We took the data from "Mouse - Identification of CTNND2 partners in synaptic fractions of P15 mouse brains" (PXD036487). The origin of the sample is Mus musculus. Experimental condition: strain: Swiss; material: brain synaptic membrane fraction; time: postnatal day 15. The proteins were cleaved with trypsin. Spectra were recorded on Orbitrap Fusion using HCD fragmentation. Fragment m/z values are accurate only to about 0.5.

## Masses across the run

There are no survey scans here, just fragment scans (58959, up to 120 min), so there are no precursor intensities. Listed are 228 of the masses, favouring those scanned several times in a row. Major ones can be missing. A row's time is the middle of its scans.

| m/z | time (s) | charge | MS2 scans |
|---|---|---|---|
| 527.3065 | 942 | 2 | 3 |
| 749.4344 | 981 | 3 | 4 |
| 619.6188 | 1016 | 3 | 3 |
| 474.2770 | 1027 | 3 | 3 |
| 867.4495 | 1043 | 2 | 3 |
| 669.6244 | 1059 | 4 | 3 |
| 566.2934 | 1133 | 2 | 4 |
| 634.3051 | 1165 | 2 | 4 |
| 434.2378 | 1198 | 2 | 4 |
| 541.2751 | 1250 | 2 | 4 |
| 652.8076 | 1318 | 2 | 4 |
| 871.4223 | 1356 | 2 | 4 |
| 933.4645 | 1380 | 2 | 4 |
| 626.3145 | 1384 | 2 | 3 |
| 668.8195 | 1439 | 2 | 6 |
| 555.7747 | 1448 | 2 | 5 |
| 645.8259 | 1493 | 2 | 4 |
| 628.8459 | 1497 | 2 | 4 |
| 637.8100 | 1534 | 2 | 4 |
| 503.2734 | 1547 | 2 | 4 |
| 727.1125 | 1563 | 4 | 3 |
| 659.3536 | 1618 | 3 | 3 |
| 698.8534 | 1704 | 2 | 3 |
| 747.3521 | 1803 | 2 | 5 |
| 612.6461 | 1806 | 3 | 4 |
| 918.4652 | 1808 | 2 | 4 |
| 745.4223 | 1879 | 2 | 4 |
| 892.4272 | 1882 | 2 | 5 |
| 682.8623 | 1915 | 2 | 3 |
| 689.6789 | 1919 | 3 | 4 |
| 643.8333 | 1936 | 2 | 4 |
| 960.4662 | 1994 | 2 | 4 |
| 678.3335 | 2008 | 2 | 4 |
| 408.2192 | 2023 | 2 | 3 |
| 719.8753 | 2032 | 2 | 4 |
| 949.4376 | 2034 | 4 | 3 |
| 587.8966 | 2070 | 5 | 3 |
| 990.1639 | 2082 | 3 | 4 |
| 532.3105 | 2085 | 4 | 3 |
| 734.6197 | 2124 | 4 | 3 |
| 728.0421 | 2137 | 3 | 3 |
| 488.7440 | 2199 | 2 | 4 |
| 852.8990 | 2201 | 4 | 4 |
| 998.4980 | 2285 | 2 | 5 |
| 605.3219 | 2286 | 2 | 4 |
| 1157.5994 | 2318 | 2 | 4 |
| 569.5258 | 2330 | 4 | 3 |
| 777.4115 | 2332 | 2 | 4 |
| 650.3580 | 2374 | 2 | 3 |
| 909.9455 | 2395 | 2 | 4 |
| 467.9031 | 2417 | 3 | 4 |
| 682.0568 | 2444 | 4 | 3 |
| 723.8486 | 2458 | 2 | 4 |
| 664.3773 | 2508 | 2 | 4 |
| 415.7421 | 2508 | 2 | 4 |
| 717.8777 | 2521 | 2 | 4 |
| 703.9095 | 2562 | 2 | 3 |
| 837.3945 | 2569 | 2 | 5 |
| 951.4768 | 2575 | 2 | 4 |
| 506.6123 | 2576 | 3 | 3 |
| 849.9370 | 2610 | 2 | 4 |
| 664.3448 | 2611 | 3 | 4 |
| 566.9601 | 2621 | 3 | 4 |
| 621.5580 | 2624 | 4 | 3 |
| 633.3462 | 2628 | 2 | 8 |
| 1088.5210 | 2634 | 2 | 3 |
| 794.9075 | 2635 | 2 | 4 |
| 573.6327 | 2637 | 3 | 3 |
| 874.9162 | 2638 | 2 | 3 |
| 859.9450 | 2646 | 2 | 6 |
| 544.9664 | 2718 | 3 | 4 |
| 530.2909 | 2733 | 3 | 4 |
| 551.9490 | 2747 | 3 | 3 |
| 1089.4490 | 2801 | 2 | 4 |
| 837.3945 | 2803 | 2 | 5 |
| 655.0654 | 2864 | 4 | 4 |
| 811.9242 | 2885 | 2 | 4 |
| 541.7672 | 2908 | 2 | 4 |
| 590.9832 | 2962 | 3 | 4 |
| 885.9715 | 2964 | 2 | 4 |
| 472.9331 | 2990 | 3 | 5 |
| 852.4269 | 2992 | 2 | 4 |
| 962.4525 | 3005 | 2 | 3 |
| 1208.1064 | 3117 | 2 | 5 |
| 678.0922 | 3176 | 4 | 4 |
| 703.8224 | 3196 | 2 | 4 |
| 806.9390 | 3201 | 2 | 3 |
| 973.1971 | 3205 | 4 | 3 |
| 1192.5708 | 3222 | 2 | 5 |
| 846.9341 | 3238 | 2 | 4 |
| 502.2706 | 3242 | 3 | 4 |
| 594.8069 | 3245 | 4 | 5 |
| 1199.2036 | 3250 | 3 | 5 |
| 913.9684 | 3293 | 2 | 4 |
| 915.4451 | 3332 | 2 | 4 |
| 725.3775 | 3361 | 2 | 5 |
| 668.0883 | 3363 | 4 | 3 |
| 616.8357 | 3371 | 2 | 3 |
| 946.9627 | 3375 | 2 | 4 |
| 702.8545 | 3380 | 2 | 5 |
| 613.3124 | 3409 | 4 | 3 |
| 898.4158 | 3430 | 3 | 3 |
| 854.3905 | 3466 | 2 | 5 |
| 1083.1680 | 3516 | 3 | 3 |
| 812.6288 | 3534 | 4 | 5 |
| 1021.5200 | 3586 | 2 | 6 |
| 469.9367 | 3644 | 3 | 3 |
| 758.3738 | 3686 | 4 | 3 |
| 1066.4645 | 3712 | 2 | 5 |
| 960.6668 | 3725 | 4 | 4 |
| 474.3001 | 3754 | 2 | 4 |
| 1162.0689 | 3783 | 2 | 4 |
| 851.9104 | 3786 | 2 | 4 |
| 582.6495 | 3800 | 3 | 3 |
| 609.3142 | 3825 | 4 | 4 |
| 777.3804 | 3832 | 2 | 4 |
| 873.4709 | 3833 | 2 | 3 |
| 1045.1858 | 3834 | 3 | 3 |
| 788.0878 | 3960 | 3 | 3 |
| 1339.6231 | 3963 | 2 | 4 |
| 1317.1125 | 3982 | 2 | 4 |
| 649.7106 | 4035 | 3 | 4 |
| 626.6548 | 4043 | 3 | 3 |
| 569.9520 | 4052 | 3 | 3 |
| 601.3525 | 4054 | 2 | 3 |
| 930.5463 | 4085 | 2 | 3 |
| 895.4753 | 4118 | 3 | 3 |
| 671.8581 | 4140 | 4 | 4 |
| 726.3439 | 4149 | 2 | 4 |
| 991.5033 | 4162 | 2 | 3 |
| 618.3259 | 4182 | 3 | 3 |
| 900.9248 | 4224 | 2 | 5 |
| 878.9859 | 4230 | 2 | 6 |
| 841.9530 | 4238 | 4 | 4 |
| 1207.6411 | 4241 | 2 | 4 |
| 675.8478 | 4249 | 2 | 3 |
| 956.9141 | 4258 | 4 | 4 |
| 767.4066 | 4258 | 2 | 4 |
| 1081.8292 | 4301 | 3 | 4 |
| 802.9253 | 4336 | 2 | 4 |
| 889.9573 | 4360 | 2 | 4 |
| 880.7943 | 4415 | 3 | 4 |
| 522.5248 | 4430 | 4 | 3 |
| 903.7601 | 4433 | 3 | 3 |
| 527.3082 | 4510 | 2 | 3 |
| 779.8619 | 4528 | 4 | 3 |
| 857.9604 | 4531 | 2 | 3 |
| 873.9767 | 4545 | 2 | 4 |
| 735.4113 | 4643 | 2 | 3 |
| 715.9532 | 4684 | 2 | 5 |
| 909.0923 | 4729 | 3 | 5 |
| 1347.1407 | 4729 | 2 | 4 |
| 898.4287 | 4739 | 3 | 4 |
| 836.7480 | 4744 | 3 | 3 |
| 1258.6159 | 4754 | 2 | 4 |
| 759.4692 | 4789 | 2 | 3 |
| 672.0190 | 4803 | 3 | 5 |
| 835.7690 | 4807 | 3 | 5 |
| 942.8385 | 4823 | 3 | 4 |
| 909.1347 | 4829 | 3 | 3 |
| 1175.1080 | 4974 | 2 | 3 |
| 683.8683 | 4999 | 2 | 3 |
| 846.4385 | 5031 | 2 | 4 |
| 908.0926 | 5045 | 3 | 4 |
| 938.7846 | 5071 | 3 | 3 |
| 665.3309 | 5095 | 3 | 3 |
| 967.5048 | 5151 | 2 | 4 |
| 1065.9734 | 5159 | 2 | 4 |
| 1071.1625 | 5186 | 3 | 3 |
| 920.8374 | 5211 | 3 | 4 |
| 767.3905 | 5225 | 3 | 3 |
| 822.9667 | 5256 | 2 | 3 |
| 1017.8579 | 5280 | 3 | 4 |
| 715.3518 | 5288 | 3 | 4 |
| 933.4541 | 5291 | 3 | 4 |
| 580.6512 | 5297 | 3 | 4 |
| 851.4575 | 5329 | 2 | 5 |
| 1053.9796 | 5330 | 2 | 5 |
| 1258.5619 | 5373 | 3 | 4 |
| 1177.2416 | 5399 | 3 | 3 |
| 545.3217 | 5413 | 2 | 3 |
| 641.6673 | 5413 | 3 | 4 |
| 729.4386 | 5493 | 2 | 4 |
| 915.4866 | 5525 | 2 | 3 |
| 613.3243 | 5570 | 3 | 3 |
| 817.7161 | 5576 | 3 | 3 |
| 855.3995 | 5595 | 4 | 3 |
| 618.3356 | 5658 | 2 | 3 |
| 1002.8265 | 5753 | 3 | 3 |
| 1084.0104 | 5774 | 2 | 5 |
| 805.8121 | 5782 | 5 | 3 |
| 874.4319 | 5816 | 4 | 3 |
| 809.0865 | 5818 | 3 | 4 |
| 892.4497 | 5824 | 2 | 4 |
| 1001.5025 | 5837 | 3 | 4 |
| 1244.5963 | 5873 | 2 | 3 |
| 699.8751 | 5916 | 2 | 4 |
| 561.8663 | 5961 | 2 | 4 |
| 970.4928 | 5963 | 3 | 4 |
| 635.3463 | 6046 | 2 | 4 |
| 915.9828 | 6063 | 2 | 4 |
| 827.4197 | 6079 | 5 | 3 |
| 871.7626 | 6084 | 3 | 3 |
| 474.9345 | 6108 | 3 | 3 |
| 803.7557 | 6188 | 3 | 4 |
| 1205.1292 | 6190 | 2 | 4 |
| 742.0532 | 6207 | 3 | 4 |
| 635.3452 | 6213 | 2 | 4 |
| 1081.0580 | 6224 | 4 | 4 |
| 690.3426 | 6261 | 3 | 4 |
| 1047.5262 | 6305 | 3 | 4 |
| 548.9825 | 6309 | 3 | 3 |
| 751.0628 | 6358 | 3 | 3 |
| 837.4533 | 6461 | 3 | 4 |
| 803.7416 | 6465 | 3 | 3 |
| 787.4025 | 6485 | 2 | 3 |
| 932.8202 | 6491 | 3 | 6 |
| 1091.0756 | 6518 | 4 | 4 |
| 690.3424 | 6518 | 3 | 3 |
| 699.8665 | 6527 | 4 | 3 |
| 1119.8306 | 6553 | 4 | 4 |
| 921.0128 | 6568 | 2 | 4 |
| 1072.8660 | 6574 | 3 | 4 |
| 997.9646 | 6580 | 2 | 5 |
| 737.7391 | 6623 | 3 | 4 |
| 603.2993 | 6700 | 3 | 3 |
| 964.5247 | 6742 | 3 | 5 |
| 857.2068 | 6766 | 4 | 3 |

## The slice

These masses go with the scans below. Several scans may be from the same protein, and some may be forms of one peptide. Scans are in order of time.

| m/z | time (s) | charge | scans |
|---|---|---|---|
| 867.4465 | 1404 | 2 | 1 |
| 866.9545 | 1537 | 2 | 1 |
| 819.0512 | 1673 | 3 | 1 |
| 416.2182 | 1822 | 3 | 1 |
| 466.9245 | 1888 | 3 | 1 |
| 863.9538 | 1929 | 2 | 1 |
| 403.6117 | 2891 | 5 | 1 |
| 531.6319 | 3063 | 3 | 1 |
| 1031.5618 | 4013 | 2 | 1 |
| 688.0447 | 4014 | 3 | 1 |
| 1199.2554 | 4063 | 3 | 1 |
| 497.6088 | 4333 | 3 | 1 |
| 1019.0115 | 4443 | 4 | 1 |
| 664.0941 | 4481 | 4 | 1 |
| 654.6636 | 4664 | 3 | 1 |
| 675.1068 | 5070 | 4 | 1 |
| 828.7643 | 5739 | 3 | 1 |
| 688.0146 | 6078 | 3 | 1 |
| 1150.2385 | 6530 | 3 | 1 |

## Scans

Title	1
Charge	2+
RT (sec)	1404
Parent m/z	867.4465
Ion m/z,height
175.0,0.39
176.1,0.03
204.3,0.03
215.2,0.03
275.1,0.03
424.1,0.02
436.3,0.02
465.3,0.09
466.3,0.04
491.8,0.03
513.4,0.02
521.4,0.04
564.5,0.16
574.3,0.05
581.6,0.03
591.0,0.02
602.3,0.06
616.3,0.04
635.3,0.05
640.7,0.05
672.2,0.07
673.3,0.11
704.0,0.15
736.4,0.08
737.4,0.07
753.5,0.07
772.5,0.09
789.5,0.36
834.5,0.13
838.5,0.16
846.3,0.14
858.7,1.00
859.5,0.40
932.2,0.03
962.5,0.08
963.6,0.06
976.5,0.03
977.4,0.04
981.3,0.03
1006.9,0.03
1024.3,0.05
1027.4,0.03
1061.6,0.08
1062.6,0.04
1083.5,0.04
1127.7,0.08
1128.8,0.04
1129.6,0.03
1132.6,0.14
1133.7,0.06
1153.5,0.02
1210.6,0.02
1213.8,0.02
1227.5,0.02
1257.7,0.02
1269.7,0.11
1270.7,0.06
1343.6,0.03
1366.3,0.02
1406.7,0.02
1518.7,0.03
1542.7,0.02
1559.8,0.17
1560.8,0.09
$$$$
Best match: LHRNNIFEESYRR
Probability: 0.90
Also possible: none
From: E3 ubiquitin-protein ligase NEDD4-like (Nedd4l, Q8CFI0)
What each peak is:
175.0 → y1
521.4 → b4
635.3 → b5
1153.5 → b9
1559.8 → b12
1542.7 → b12-NH3
858.7 → p-H2O^2
1560.8 → b12 M+1

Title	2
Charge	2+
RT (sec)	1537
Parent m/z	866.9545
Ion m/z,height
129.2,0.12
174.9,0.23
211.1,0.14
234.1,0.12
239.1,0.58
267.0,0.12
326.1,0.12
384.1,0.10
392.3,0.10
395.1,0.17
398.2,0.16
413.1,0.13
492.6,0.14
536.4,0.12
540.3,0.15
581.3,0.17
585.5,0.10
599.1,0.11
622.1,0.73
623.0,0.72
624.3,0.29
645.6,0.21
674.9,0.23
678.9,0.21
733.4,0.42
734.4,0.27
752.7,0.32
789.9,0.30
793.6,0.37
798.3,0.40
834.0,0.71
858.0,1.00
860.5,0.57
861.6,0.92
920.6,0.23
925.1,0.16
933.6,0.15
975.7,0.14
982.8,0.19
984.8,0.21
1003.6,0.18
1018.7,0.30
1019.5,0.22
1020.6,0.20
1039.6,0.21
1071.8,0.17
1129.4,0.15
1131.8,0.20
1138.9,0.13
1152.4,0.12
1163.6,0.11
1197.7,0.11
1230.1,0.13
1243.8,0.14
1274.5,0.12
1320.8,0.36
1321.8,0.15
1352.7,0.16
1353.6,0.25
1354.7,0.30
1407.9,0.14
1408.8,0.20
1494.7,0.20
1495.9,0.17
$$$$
Best match: THSSPALSLGHGPVTGSK
Probability: 0.98
Also possible: none
From: PH and SEC7 domain-containing protein 2 (Psd2, Q6P1I6)
What each peak is:
234.1 → y2
392.3 → y4
645.6 → y7
1039.6 → y11
1152.4 → y12
1320.8 → y14
1407.9 → y15
1494.7 → y16
239.1 → b2
326.1 → b3
413.1 → b4
581.3 → b6
622.1 → b13^2
129.2 → y1-H2O
395.1 → b4-H2O
933.6 → b10-H2O
211.1 → a2
858.0 → p-H2O^2
1321.8 → y14 M+1
1495.9 → y16 M+1

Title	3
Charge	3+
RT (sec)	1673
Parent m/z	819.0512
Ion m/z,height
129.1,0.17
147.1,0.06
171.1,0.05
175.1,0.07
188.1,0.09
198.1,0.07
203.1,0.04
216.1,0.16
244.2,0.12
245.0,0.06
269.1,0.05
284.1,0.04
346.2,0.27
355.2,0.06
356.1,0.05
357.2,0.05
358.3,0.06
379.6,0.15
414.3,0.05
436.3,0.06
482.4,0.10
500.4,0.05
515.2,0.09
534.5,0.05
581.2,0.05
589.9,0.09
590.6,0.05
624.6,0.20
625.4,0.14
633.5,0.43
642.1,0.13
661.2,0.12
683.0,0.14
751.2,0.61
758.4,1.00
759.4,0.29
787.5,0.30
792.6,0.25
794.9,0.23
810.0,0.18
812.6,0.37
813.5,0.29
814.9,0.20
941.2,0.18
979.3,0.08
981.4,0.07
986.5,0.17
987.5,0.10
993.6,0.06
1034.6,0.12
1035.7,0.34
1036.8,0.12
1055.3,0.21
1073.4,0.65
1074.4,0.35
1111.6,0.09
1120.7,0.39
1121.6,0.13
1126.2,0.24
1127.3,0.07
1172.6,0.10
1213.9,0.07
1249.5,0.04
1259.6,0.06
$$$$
Best match: QSPAN[Deamidated]GHSSTNNSVSDLPSTTQPK
Probability: 0.85
Also possible: none
From: Peripheral plasma membrane protein CASK (Cask, O70589)
What each peak is:
147.1 → y1
244.2 → y2
661.2 → y6
758.4 → y7
436.3 → y8^2
986.5 → y9
1073.4 → y10
1172.6 → y11
1259.6 → y12
794.9 → y15^2
979.3 → y19^2
1120.7 → y22^2
216.1 → b2
642.1 → b13^2
792.6 → b16^2
129.1 → y1-H2O
355.2 → y3-NH3
1111.6 → y22-H2O^2
198.1 → b2-H2O
589.9 → b12-H2O^2
633.5 → b13-H2O^2
683.0 → b14-H2O^2
188.1 → a2
759.4 → y7 M+1
987.5 → y9 M+1
1074.4 → y10 M+1

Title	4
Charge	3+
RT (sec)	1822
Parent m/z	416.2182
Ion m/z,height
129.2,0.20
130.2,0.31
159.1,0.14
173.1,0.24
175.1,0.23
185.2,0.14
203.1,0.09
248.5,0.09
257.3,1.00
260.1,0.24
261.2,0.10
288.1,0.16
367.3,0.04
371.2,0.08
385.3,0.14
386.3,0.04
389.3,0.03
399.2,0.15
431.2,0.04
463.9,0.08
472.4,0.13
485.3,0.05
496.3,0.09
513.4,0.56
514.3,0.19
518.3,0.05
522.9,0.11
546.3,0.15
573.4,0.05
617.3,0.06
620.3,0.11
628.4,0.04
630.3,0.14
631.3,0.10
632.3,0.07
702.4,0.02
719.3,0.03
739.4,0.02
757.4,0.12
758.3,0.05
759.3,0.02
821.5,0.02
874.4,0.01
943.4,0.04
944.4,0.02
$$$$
Best match: TTTWEDPRLK
Probability: 0.99
Also possible: none
From: E3 ubiquitin-protein ligase NEDD4-like (Nedd4l, Q8CFI0)
What each peak is:
260.1 → y2
513.4 → y4
257.3 → y4^2
628.4 → y5
757.4 → y6
943.4 → y7
472.4 → y7^2
522.9 → y8^2
573.4 → y9^2
203.1 → b2
129.2 → y1-H2O
399.2 → y3-NH3
496.3 → y4-NH3
485.3 → b8-H2O^2
175.1 → a2
159.1 → W immonium
514.3 → y4 M+1
758.3 → y6 M+1
944.4 → y7 M+1

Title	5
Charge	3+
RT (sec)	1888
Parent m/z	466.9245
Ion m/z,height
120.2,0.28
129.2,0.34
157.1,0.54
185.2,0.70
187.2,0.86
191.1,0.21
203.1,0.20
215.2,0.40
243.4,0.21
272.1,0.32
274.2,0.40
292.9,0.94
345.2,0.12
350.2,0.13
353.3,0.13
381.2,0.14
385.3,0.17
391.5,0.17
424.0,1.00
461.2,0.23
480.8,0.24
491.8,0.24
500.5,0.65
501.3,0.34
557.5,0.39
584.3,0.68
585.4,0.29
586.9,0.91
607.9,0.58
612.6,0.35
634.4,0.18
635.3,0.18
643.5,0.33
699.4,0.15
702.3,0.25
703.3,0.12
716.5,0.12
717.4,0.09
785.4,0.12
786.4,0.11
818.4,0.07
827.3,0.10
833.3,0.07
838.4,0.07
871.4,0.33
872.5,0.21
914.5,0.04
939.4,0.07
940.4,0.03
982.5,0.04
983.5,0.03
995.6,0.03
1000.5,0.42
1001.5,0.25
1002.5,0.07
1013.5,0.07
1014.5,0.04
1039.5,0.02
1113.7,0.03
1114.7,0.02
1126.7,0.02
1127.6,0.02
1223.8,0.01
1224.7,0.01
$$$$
Best match: LATIEGDDPALRK
Probability: 0.99
Also possible: none
From: PH and SEC7 domain-containing protein 2 (Psd2, Q6P1I6)
What each peak is:
584.3 → y5
699.4 → y6
350.2 → y6^2
272.1 → y7^3
871.4 → y8
1000.5 → y9
500.5 → y9^2
1113.7 → y10
557.5 → y10^2
607.9 → y11^2
643.5 → y12^2
185.2 → b2
129.2 → y1-H2O
982.5 → y9-H2O
491.8 → y9-H2O^2
634.4 → y12-H2O^2
381.2 → b4-H2O
157.1 → a2
292.9 → y5^2 or b6^2
461.2 → p-H2O^3
872.5 → y8 M+1
1001.5 → y9 M+1
1114.7 → y10 M+1

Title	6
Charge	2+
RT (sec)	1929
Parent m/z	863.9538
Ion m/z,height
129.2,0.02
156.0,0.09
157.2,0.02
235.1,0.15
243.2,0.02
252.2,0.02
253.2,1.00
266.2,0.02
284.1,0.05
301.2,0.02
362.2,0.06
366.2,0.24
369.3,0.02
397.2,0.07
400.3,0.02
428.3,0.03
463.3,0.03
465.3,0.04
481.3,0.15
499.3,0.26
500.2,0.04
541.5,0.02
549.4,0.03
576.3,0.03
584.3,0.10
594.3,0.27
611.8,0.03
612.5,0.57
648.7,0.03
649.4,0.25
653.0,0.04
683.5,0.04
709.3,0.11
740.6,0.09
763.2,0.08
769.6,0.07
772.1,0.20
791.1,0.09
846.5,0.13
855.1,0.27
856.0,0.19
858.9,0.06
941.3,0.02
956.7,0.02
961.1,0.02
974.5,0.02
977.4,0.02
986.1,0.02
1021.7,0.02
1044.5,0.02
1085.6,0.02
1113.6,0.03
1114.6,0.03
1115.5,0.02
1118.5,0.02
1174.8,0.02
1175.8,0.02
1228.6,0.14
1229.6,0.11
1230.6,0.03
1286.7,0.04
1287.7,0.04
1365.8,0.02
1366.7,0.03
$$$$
Best match: IAPNGRPFFIDHNTK
Probability: 0.99
Also possible: none
From: E3 ubiquitin-protein ligase NEDD4-like (Nedd4l, Q8CFI0)
What each peak is:
362.2 → y3
499.3 → y4
1118.5 → y9
772.1 → y13^2
1113.6 → b10
1228.6 → b11
1365.8 → b12
740.6 → b13^2
791.1 → b14^2
129.2 → y1-H2O
481.3 → y4-H2O
709.3 → y6-H2O
1085.6 → a10
855.1 → p-H2O^2
500.2 → y4 M+1
1229.6 → b11 M+1

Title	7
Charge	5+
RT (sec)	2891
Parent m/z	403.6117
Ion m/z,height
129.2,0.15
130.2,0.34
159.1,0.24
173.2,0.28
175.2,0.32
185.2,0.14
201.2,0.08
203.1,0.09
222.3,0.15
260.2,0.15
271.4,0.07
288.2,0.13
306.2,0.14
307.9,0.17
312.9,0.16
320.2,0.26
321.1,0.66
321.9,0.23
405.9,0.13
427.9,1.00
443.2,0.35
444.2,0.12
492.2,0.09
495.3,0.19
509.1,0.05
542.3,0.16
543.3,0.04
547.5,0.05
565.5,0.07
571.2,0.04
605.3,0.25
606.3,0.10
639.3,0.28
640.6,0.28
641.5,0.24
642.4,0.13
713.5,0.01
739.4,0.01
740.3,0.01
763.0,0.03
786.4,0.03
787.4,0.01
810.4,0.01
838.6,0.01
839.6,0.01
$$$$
Best match: TTTWEDPRLKFPVHMR
Probability: 0.99
Also possible: none
From: E3 ubiquitin-protein ligase NEDD4-like (Nedd4l, Q8CFI0)
What each peak is:
175.2 → y1
306.2 → y2
443.2 → y3
222.3 → y3^2
542.3 → y4
639.3 → y5
320.2 → y5^2
427.9 → y10^3
763.0 → y12^2
509.1 → y12^3
571.2 → y13^3
203.1 → b2
288.2 → y2-H2O
185.2 → b2-H2O
159.1 → W immonium
444.2 → y3 M+1
543.3 → y4 M+1

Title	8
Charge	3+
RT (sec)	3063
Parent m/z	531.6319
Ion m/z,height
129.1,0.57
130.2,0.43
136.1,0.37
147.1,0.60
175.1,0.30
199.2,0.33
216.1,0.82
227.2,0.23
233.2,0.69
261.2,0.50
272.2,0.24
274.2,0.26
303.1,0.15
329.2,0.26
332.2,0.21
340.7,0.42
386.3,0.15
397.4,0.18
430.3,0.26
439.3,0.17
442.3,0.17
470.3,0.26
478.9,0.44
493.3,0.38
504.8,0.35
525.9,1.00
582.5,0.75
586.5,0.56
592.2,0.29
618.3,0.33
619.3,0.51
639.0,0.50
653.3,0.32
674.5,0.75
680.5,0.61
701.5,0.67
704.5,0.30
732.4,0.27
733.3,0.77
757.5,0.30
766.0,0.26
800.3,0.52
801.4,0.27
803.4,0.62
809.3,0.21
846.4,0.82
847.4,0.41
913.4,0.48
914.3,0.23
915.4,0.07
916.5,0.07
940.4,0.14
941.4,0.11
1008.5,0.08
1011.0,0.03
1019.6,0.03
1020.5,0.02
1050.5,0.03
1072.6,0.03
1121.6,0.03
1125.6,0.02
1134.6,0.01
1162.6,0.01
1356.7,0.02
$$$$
Best match: SRYETYIHLLAVK
Probability: 0.99
Also possible: none
From: PH and SEC7 domain-containing protein 2 (Psd2, Q6P1I6)
What each peak is:
147.1 → y1
430.3 → y4
272.2 → y5^2
680.5 → y6
340.7 → y6^2
397.4 → y7^2
478.9 → y8^2
800.3 → b6
913.4 → b7
1050.5 → b8
582.5 → b9^2
639.0 → b10^2
674.5 → b11^2
129.1 → y1-H2O
227.2 → b2-NH3
619.3 → b5-H2O
216.1 → a2
332.2 → y6-NH3^2 or y6-H2O^2
136.1 → Y immonium
801.4 → b6 M+1
914.3 → b7 M+1

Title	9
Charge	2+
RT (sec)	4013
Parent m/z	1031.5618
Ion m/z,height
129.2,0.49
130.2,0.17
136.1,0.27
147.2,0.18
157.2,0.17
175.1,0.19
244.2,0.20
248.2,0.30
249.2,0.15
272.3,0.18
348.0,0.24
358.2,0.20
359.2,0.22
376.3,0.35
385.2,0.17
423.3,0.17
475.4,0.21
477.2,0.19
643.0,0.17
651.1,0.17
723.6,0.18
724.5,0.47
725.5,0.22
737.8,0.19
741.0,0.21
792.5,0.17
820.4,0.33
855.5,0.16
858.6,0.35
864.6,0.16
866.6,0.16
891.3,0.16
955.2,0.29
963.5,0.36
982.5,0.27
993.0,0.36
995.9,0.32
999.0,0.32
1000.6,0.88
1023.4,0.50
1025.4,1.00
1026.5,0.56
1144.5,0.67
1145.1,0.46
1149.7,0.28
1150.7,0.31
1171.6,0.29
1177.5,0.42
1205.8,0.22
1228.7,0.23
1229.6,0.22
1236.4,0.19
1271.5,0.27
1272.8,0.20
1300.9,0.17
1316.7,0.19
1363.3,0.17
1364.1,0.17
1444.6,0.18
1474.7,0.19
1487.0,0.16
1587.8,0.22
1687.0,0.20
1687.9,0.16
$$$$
Best match: LSLYVADENRELALVQTK
Probability: 0.99
Also possible: none
From: E3 ubiquitin-protein ligase NEDD4-like (Nedd4l, Q8CFI0)
What each peak is:
147.2 → y1
248.2 → y2
376.3 → y3
475.4 → y4
1171.6 → y10
1300.9 → y11
651.1 → y11^2
1487.0 → y13
477.2 → b4
891.3 → b8
1474.7 → b13
1587.8 → b14
1687.0 → b15
129.2 → y1-H2O
358.2 → y3-H2O
359.2 → y3-NH3
1144.5 → b10-NH3
1023.4 → p-NH3^2
136.1 → Y immonium
1687.9 → b15 M+1

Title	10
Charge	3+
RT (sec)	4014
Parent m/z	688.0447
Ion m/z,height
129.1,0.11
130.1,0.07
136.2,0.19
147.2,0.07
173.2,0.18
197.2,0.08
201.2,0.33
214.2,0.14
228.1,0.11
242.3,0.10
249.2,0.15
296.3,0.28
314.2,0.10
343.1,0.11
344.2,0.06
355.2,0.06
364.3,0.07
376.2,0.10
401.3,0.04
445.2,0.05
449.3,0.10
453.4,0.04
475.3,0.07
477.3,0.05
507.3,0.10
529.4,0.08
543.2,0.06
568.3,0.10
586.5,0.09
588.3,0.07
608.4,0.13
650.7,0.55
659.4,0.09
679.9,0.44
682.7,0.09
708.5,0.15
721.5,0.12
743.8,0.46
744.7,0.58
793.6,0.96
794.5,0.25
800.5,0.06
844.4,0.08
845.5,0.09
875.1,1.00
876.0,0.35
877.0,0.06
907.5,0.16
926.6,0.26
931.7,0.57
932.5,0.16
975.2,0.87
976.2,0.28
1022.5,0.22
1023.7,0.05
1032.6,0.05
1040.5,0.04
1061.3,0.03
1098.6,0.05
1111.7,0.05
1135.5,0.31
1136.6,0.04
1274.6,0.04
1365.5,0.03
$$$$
Same neutral mass as scan 9, in a different charge state and at about the same time. Shared peaks include scan 9's b4, y1, y3 and y4.
Best match: LSLYVADENRELALVQTK
Probability: 0.99
Also possible: none
From: E3 ubiquitin-protein ligase NEDD4-like (Nedd4l, Q8CFI0)
What each peak is:
147.2 → y1
376.2 → y3
475.3 → y4
588.3 → y5
659.4 → y6
586.5 → y10^2
708.5 → y12^2
743.8 → y13^2
793.6 → y14^2
875.1 → y15^2
931.7 → y16^2
975.2 → y17^2
201.2 → b2
314.2 → b3
477.3 → b4
129.1 → y1-H2O
296.3 → b3-H2O
173.2 → a2
449.3 → a4
529.4 → y9^2 or y14^3
650.7 → y17^3 or y11^2
136.2 → Y immonium

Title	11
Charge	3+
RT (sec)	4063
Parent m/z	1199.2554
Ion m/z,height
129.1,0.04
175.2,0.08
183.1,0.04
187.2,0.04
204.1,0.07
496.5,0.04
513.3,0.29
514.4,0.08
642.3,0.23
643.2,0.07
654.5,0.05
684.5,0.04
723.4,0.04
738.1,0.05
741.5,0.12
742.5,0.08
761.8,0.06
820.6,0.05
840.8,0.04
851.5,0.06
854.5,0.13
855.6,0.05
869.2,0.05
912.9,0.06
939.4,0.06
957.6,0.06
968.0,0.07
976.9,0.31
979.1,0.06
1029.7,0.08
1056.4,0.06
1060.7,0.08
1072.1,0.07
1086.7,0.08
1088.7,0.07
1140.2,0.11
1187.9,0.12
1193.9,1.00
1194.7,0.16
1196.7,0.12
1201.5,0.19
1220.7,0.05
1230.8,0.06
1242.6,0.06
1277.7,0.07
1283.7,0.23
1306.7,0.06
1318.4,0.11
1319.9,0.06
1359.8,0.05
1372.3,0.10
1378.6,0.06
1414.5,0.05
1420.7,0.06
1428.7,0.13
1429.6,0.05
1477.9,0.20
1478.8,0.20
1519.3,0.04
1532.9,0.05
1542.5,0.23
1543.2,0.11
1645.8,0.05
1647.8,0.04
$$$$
Best match: TTTWTRPIMQLAEDGASGSATNSNNHLVEPQIR
Probability: 0.99
Also possible: none
From: E3 ubiquitin-protein ligase NEDD4-like (Nedd4l, Q8CFI0)
What each peak is:
175.2 → y1
513.3 → y4
642.3 → y5
741.5 → y6
854.5 → y7
1306.7 → y11
1420.7 → y12
869.2 → y16^2
976.9 → y19^2
957.6 → b8
851.5 → b15^2
1477.9 → b28^2
1542.5 → b29^2
723.4 → y6-H2O
1645.8 → b31-H2O^2
514.4 → y4 M+1
643.2 → y5 M+1
855.6 → y7 M+1

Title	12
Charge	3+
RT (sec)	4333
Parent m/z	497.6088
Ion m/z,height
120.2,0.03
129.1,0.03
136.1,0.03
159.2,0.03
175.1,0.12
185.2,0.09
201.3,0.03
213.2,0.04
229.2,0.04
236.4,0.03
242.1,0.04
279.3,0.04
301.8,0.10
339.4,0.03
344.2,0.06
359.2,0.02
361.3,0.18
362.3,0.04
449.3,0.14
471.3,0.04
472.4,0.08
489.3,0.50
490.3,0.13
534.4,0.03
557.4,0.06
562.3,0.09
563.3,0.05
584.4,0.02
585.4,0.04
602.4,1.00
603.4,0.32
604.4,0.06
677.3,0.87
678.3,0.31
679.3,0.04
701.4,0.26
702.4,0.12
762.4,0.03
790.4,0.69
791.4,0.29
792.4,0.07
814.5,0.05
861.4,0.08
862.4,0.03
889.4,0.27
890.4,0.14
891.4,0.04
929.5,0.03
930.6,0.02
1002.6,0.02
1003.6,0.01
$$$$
Best match: REYIDLVIQWR
Probability: 0.99
Also possible: none
From: E3 ubiquitin-protein ligase NEDD4-like (Nedd4l, Q8CFI0)
What each peak is:
175.1 → y1
361.3 → y2
489.3 → y3
602.4 → y4
301.8 → y4^2
701.4 → y5
814.5 → y6
929.5 → y7
449.3 → b3
562.3 → b4
677.3 → b5
339.4 → b5^2
790.4 → b6
889.4 → b7
1002.6 → b8
344.2 → y2-NH3
471.3 → y3-H2O
584.4 → y4-H2O
585.4 → y4-NH3
129.1 → a1
136.1 → Y immonium
159.2 → W immonium
362.3 → y2 M+1
490.3 → y3 M+1
678.3 → b5 M+1
702.4 → y5 M+1
791.4 → b6 M+1
890.4 → b7 M+1
930.6 → y7 M+1
1003.6 → b8 M+1

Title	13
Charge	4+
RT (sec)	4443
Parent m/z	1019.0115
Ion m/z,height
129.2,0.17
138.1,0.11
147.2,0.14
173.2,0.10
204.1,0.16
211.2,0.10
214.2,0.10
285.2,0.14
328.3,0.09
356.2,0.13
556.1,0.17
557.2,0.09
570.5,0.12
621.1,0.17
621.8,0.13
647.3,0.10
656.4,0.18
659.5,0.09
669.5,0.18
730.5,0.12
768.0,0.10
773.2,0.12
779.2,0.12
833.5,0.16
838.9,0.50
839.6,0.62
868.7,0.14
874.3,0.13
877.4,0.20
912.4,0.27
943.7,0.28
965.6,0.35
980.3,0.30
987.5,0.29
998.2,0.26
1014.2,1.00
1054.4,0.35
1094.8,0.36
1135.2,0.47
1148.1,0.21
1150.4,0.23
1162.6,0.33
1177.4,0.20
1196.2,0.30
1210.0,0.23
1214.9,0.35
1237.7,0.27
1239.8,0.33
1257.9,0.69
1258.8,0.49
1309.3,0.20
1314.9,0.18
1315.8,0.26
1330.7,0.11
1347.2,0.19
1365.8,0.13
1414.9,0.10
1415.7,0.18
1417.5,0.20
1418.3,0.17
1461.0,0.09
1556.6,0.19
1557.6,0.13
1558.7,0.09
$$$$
Best match: GGVAAEALKDPEVCTDPTQLTTHAMGVN[Deamidated]IYKEGQDVALK picked at isotope +2
Probability: 0.65
Also possible: GGVAAEALKDPEVCTDPTQLTTHAMGVNIYKEGQDVALK picked at isotope +3 (0.25)
From: Large ribosomal subunit protein mL54 (Mrpl54, Q9CPW3)
What each peak is (top candidate):
147.2 → y1
730.5 → y7
987.5 → y9
1150.4 → y10
768.0 → y14^2
1094.8 → y20^2
1210.0 → y22^2
1257.9 → y23^2
1315.8 → y24^2
1417.5 → y26^2
1135.2 → y31^3
1196.2 → y33^3
214.2 → b3
285.2 → b4
356.2 → b5
556.1 → b7
912.4 → b10
1237.7 → b13
1556.6 → b16
1347.2 → b27^2
1214.9 → b35^3
1309.3 → b38^3
129.2 → y1-H2O
656.4 → y6-NH3
773.2 → y21^3 or b23-H2O^3
1014.2 → p-H2O^4
1557.6 → b16 M+1

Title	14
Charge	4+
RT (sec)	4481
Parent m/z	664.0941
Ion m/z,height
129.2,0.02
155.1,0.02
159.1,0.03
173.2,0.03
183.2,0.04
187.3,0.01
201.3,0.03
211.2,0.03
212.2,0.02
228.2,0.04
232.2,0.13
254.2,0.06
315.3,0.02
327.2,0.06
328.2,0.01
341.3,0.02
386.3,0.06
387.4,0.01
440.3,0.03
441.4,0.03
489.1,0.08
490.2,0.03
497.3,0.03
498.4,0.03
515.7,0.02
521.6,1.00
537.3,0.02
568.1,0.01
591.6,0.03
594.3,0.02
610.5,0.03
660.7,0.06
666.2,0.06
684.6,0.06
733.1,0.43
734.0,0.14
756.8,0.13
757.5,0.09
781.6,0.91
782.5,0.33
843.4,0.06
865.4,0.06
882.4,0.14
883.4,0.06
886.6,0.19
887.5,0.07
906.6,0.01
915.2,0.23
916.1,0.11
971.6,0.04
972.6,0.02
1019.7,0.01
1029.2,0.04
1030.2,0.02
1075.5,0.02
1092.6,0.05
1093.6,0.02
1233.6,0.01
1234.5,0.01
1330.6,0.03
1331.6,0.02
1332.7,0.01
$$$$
Best match: ASLNPNDLGPLPPGWEERIHLDGR
Probability: 0.99
Also possible: none
From: E3 ubiquitin-protein ligase NEDD4-like (Nedd4l, Q8CFI0)
What each peak is:
232.2 → y2
498.4 → y8^2
733.1 → y12^2
781.6 → y13^2
521.6 → y13^3
886.6 → y15^2
591.6 → y15^3
915.2 → y16^2
610.5 → y16^3
971.6 → y17^2
386.3 → b4
882.4 → b9
1092.6 → b11
254.2 → b3-H2O
865.4 → b9-NH3
1075.5 → b11-NH3
756.8 → y20^3 or b15-H2O^2
387.4 → b4 M+1
883.4 → b9 M+1
1093.6 → b11 M+1

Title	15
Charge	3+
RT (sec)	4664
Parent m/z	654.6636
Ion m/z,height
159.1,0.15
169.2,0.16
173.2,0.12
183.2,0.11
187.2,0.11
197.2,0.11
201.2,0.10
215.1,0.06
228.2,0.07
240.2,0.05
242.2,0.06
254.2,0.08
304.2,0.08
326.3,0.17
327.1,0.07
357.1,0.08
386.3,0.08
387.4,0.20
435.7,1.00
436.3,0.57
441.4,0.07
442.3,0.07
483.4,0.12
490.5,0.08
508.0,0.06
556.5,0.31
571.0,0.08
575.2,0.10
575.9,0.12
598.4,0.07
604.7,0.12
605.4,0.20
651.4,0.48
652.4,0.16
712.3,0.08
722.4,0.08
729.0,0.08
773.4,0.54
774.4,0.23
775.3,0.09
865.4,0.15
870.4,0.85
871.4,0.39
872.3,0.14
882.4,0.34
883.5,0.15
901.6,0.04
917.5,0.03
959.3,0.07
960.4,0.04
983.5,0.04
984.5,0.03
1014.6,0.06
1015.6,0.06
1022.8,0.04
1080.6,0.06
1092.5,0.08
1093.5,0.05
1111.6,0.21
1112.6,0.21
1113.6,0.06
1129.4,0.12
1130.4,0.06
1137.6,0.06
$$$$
Compared with scan 14, the neutral mass is about 691.38 Da lighter. Shared peaks include that scan's b4, b9 and b11. Moved by the same mass, divided by the ion's charge: scan 14's y12^2 to 387.4 (y6^2 here), y13^2 to 435.7 (y7^2 here).
Best match: ASLNPNDLGPLPPGWEER
Probability: 0.99
Also possible: none
From: E3 ubiquitin-protein ligase NEDD4-like (Nedd4l, Q8CFI0)
What each peak is:
304.2 → y2
773.4 → y6
387.4 → y6^2
870.4 → y7
435.7 → y7^2
983.5 → y8
1080.6 → y9
1137.6 → y10
386.3 → b4
483.4 → b5
712.3 → b7
882.4 → b9
490.5 → b10^2
1092.5 → b11
254.2 → b3-H2O
865.4 → b9-NH3
774.4 → y6 M+1
871.4 → y7 M+1
883.5 → b9 M+1
1093.5 → b11 M+1

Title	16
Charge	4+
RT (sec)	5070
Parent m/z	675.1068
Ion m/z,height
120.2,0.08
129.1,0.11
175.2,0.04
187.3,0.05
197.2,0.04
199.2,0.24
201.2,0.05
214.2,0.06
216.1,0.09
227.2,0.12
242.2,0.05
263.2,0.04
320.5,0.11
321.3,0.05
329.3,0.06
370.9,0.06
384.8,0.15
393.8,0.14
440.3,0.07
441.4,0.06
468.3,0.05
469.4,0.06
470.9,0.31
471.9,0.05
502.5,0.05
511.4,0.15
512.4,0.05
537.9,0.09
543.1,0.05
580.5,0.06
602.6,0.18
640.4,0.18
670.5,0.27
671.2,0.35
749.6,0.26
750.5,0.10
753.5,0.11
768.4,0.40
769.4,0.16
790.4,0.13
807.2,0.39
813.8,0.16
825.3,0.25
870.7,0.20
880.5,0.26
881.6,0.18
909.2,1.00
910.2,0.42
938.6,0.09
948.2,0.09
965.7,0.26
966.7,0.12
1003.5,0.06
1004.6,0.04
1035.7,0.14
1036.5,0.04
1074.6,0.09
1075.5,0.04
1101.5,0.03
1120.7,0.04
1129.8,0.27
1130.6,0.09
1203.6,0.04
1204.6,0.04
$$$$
Best match: GRLLAEQLGFDFFEASAKENISVR
Probability: 0.99
Also possible: none
From: Ras-related protein Rab-3B (Rab3b, Q9CZT8)
What each peak is:
175.2 → y1
1003.5 → y9
502.5 → y9^2
1074.6 → y10
537.9 → y10^2
602.6 → y11^2
749.6 → y13^2
807.2 → y14^2
880.5 → y15^2
909.2 → y16^2
965.7 → y17^2
1129.8 → y20^2
753.5 → y20^3
214.2 → b2
440.3 → b4
511.4 → b5
640.4 → b6
768.4 → b7
384.8 → b7^2
938.6 → b9
1120.7 → y20-H2O^2
197.2 → b2-NH3
120.2 → F immonium
512.4 → b5 M+1
769.4 → b7 M+1
1004.6 → y9 M+1
1075.5 → y10 M+1

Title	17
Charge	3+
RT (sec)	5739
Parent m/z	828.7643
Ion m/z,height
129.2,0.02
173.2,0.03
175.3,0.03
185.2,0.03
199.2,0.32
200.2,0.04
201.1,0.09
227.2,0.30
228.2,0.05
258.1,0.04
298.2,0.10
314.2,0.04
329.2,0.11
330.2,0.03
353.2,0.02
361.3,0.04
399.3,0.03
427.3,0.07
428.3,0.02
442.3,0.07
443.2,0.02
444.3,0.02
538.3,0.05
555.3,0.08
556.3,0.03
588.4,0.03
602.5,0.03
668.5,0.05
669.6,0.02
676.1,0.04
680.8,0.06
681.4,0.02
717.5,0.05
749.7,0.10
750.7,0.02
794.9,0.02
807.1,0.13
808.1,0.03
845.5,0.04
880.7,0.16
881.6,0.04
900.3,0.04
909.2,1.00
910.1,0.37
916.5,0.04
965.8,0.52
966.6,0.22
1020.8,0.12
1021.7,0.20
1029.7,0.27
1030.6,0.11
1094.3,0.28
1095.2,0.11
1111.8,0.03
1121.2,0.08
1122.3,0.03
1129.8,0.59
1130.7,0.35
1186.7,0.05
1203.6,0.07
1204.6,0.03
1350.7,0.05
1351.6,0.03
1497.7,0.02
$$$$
Relative to scan 16, the neutral mass is about 213.13 Da lighter. Shared peaks include that scan's y1, y11^2, y13^2, y14^2, y15^2, y16^2, y17^2 and y20^2. Moved by the same mass: that scan's b4 to 227.2 (b2 here), b5 to 298.2 (b3 here), b6 to 427.3 (b4 here), b7 to 555.3 (b5 here).
Best match: LLAEQLGFDFFEASAKENISVR
Probability: 0.99
Also possible: none
From: Ras-related protein Rab-3B (Rab3b, Q9CZT8)
What each peak is:
175.3 → y1
361.3 → y3
588.4 → y5
717.5 → y6
845.5 → y7
916.5 → y8
1203.6 → y11
602.5 → y11^2
1350.7 → y12
676.1 → y12^2
1497.7 → y13
749.7 → y13^2
807.1 → y14^2
880.7 → y15^2
909.2 → y16^2
965.8 → y17^2
1029.7 → y18^2
1094.3 → y19^2
1129.8 → y20^2
227.2 → b2
298.2 → b3
427.3 → b4
555.3 → b5
668.5 → b6
1020.8 → y18-H2O^2
199.2 → a2
428.3 → b4 M+1
556.3 → b5 M+1
669.6 → b6 M+1
1204.6 → y11 M+1
1351.6 → y12 M+1

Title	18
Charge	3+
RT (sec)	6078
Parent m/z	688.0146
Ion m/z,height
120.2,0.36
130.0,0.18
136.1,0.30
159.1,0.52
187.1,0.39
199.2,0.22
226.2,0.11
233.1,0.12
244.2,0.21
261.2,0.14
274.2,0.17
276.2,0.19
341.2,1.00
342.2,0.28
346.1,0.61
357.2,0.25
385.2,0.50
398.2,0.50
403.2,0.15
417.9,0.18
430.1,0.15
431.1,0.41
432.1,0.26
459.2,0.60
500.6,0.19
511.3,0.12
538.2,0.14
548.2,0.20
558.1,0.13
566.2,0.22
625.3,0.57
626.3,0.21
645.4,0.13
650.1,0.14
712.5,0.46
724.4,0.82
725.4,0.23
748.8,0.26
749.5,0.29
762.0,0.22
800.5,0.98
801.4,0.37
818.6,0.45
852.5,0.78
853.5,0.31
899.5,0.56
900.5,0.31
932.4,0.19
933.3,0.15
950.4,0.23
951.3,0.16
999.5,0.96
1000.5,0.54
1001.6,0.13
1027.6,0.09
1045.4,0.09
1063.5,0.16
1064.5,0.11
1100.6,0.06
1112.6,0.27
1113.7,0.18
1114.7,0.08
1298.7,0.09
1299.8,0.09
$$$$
Best match: ADSEYPTWLFQVNLGPPK
Probability: 0.99
Also possible: none
From: Large ribosomal subunit protein mL54 (Mrpl54, Q9CPW3)
What each peak is:
244.2 → y2
341.2 → y3
398.2 → y4
511.3 → y5
625.3 → y6
724.4 → y7
852.5 → y8
999.5 → y9
500.6 → y9^2
1112.6 → y10
1298.7 → y11
650.1 → y11^2
748.8 → y13^2
187.1 → b2
274.2 → b3
403.2 → b4
566.2 → b5
950.4 → b8
1063.5 → b9
130.0 → y1-NH3
226.2 → y2-H2O
548.2 → b5-H2O
932.4 → b8-H2O
1045.4 → b9-H2O
538.2 → a5
120.2 → F immonium
136.1 → Y immonium
159.1 → W immonium
626.3 → y6 M+1
725.4 → y7 M+1
853.5 → y8 M+1
951.3 → b8 M+1
1000.5 → y9 M+1
1064.5 → b9 M+1
1113.7 → y10 M+1
1299.8 → y11 M+1

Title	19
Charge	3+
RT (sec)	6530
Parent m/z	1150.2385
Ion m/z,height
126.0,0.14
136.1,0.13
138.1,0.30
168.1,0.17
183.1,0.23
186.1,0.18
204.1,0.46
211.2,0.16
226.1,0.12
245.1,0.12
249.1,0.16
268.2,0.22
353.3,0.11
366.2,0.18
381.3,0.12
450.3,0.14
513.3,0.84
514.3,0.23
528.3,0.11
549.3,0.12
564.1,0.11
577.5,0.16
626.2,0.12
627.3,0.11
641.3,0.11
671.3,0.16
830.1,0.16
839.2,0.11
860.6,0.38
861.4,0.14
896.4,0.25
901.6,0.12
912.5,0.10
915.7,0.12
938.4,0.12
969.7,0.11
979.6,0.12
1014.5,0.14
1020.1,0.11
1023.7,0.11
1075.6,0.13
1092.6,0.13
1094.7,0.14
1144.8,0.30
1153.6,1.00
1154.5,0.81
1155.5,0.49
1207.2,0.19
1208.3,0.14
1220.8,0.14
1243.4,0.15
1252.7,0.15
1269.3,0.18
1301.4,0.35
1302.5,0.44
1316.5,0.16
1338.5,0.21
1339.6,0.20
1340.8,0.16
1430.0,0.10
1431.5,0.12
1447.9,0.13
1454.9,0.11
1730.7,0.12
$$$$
Best match: NEAENLEENEEPFIAPLGLSVPSDVELPPTAK
Probability: 0.90
Also possible: none
From: Splicing factor, suppressor of white-apricot homolog (Sfswap, Q3USH5)
What each peak is:
513.3 → y5
626.2 → y6
969.7 → y9
1153.6 → y11
577.5 → y11^2
1252.7 → y12
860.6 → y17^2
896.4 → y18^2
671.3 → b6
1301.4 → b11
226.1 → b2-H2O
514.3 → y5 M+1
1154.5 → y11 M+1

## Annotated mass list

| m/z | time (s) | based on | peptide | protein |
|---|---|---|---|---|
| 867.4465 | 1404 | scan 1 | LHRNNIFEESYRR | Nedd4l |
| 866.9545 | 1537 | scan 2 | THSSPALSLGHGPVTGSK | Psd2 |
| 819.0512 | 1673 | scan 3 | QSPAN[Deamidated]GHSSTNNSVSDLPSTTQPK | Cask |
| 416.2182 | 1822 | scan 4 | TTTWEDPRLK | Nedd4l |
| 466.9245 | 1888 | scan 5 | LATIEGDDPALRK | Psd2 |
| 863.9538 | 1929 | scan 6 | IAPNGRPFFIDHNTK | Nedd4l |
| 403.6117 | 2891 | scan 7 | TTTWEDPRLKFPVHMR | Nedd4l |
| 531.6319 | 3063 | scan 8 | SRYETYIHLLAVK | Psd2 |
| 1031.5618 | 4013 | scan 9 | LSLYVADENRELALVQTK | Nedd4l |
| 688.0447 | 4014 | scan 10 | LSLYVADENRELALVQTK | Nedd4l |
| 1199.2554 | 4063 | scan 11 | TTTWTRPIMQLAEDGASGSATNSNNHLVEPQIR | Nedd4l |
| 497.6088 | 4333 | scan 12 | REYIDLVIQWR | Nedd4l |
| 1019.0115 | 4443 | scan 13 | GGVAAEALKDPEVCTDPTQLTTHAMGVN[Deamidated]IYKEGQDVALK picked at isotope +2 (uncertain) | Mrpl54 |
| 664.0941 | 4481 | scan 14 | ASLNPNDLGPLPPGWEERIHLDGR | Nedd4l |
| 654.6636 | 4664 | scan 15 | ASLNPNDLGPLPPGWEER | Nedd4l |
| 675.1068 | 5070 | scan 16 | GRLLAEQLGFDFFEASAKENISVR | Rab3b |
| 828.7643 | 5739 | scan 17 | LLAEQLGFDFFEASAKENISVR | Rab3b |
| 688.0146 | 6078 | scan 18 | ADSEYPTWLFQVNLGPPK | Mrpl54 |
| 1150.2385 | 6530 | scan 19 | NEAENLEENEEPFIAPLGLSVPSDVELPPTAK | Sfswap |

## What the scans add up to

- Scans 1, 4, 6, 7, 9, 10, 11, 12, 14 and 15: 9 peptides of E3 ubiquitin-protein ligase NEDD4-like (Nedd4l, Q8CFI0). These scans cover residues 75-92, 439-471, 536-566, 569-592, 651-663 and 834-844 of its 1004 residues.
- Scans 2, 5 and 8: 3 peptides of PH and SEC7 domain-containing protein 2 (Psd2, Q6P1I6). These scans cover residues 703-715 and 730-760 of its 770 residues.
- Scans 13 and 18: 2 peptides of Large ribosomal subunit protein mL54 (Mrpl54, Q9CPW3). These scans cover residues 46-102 of its 135 residues.
- Scans 16 and 17: 2 peptides of Ras-related protein Rab-3B (Rab3b, Q9CZT8). These scans cover residues 150-173 of its 219 residues.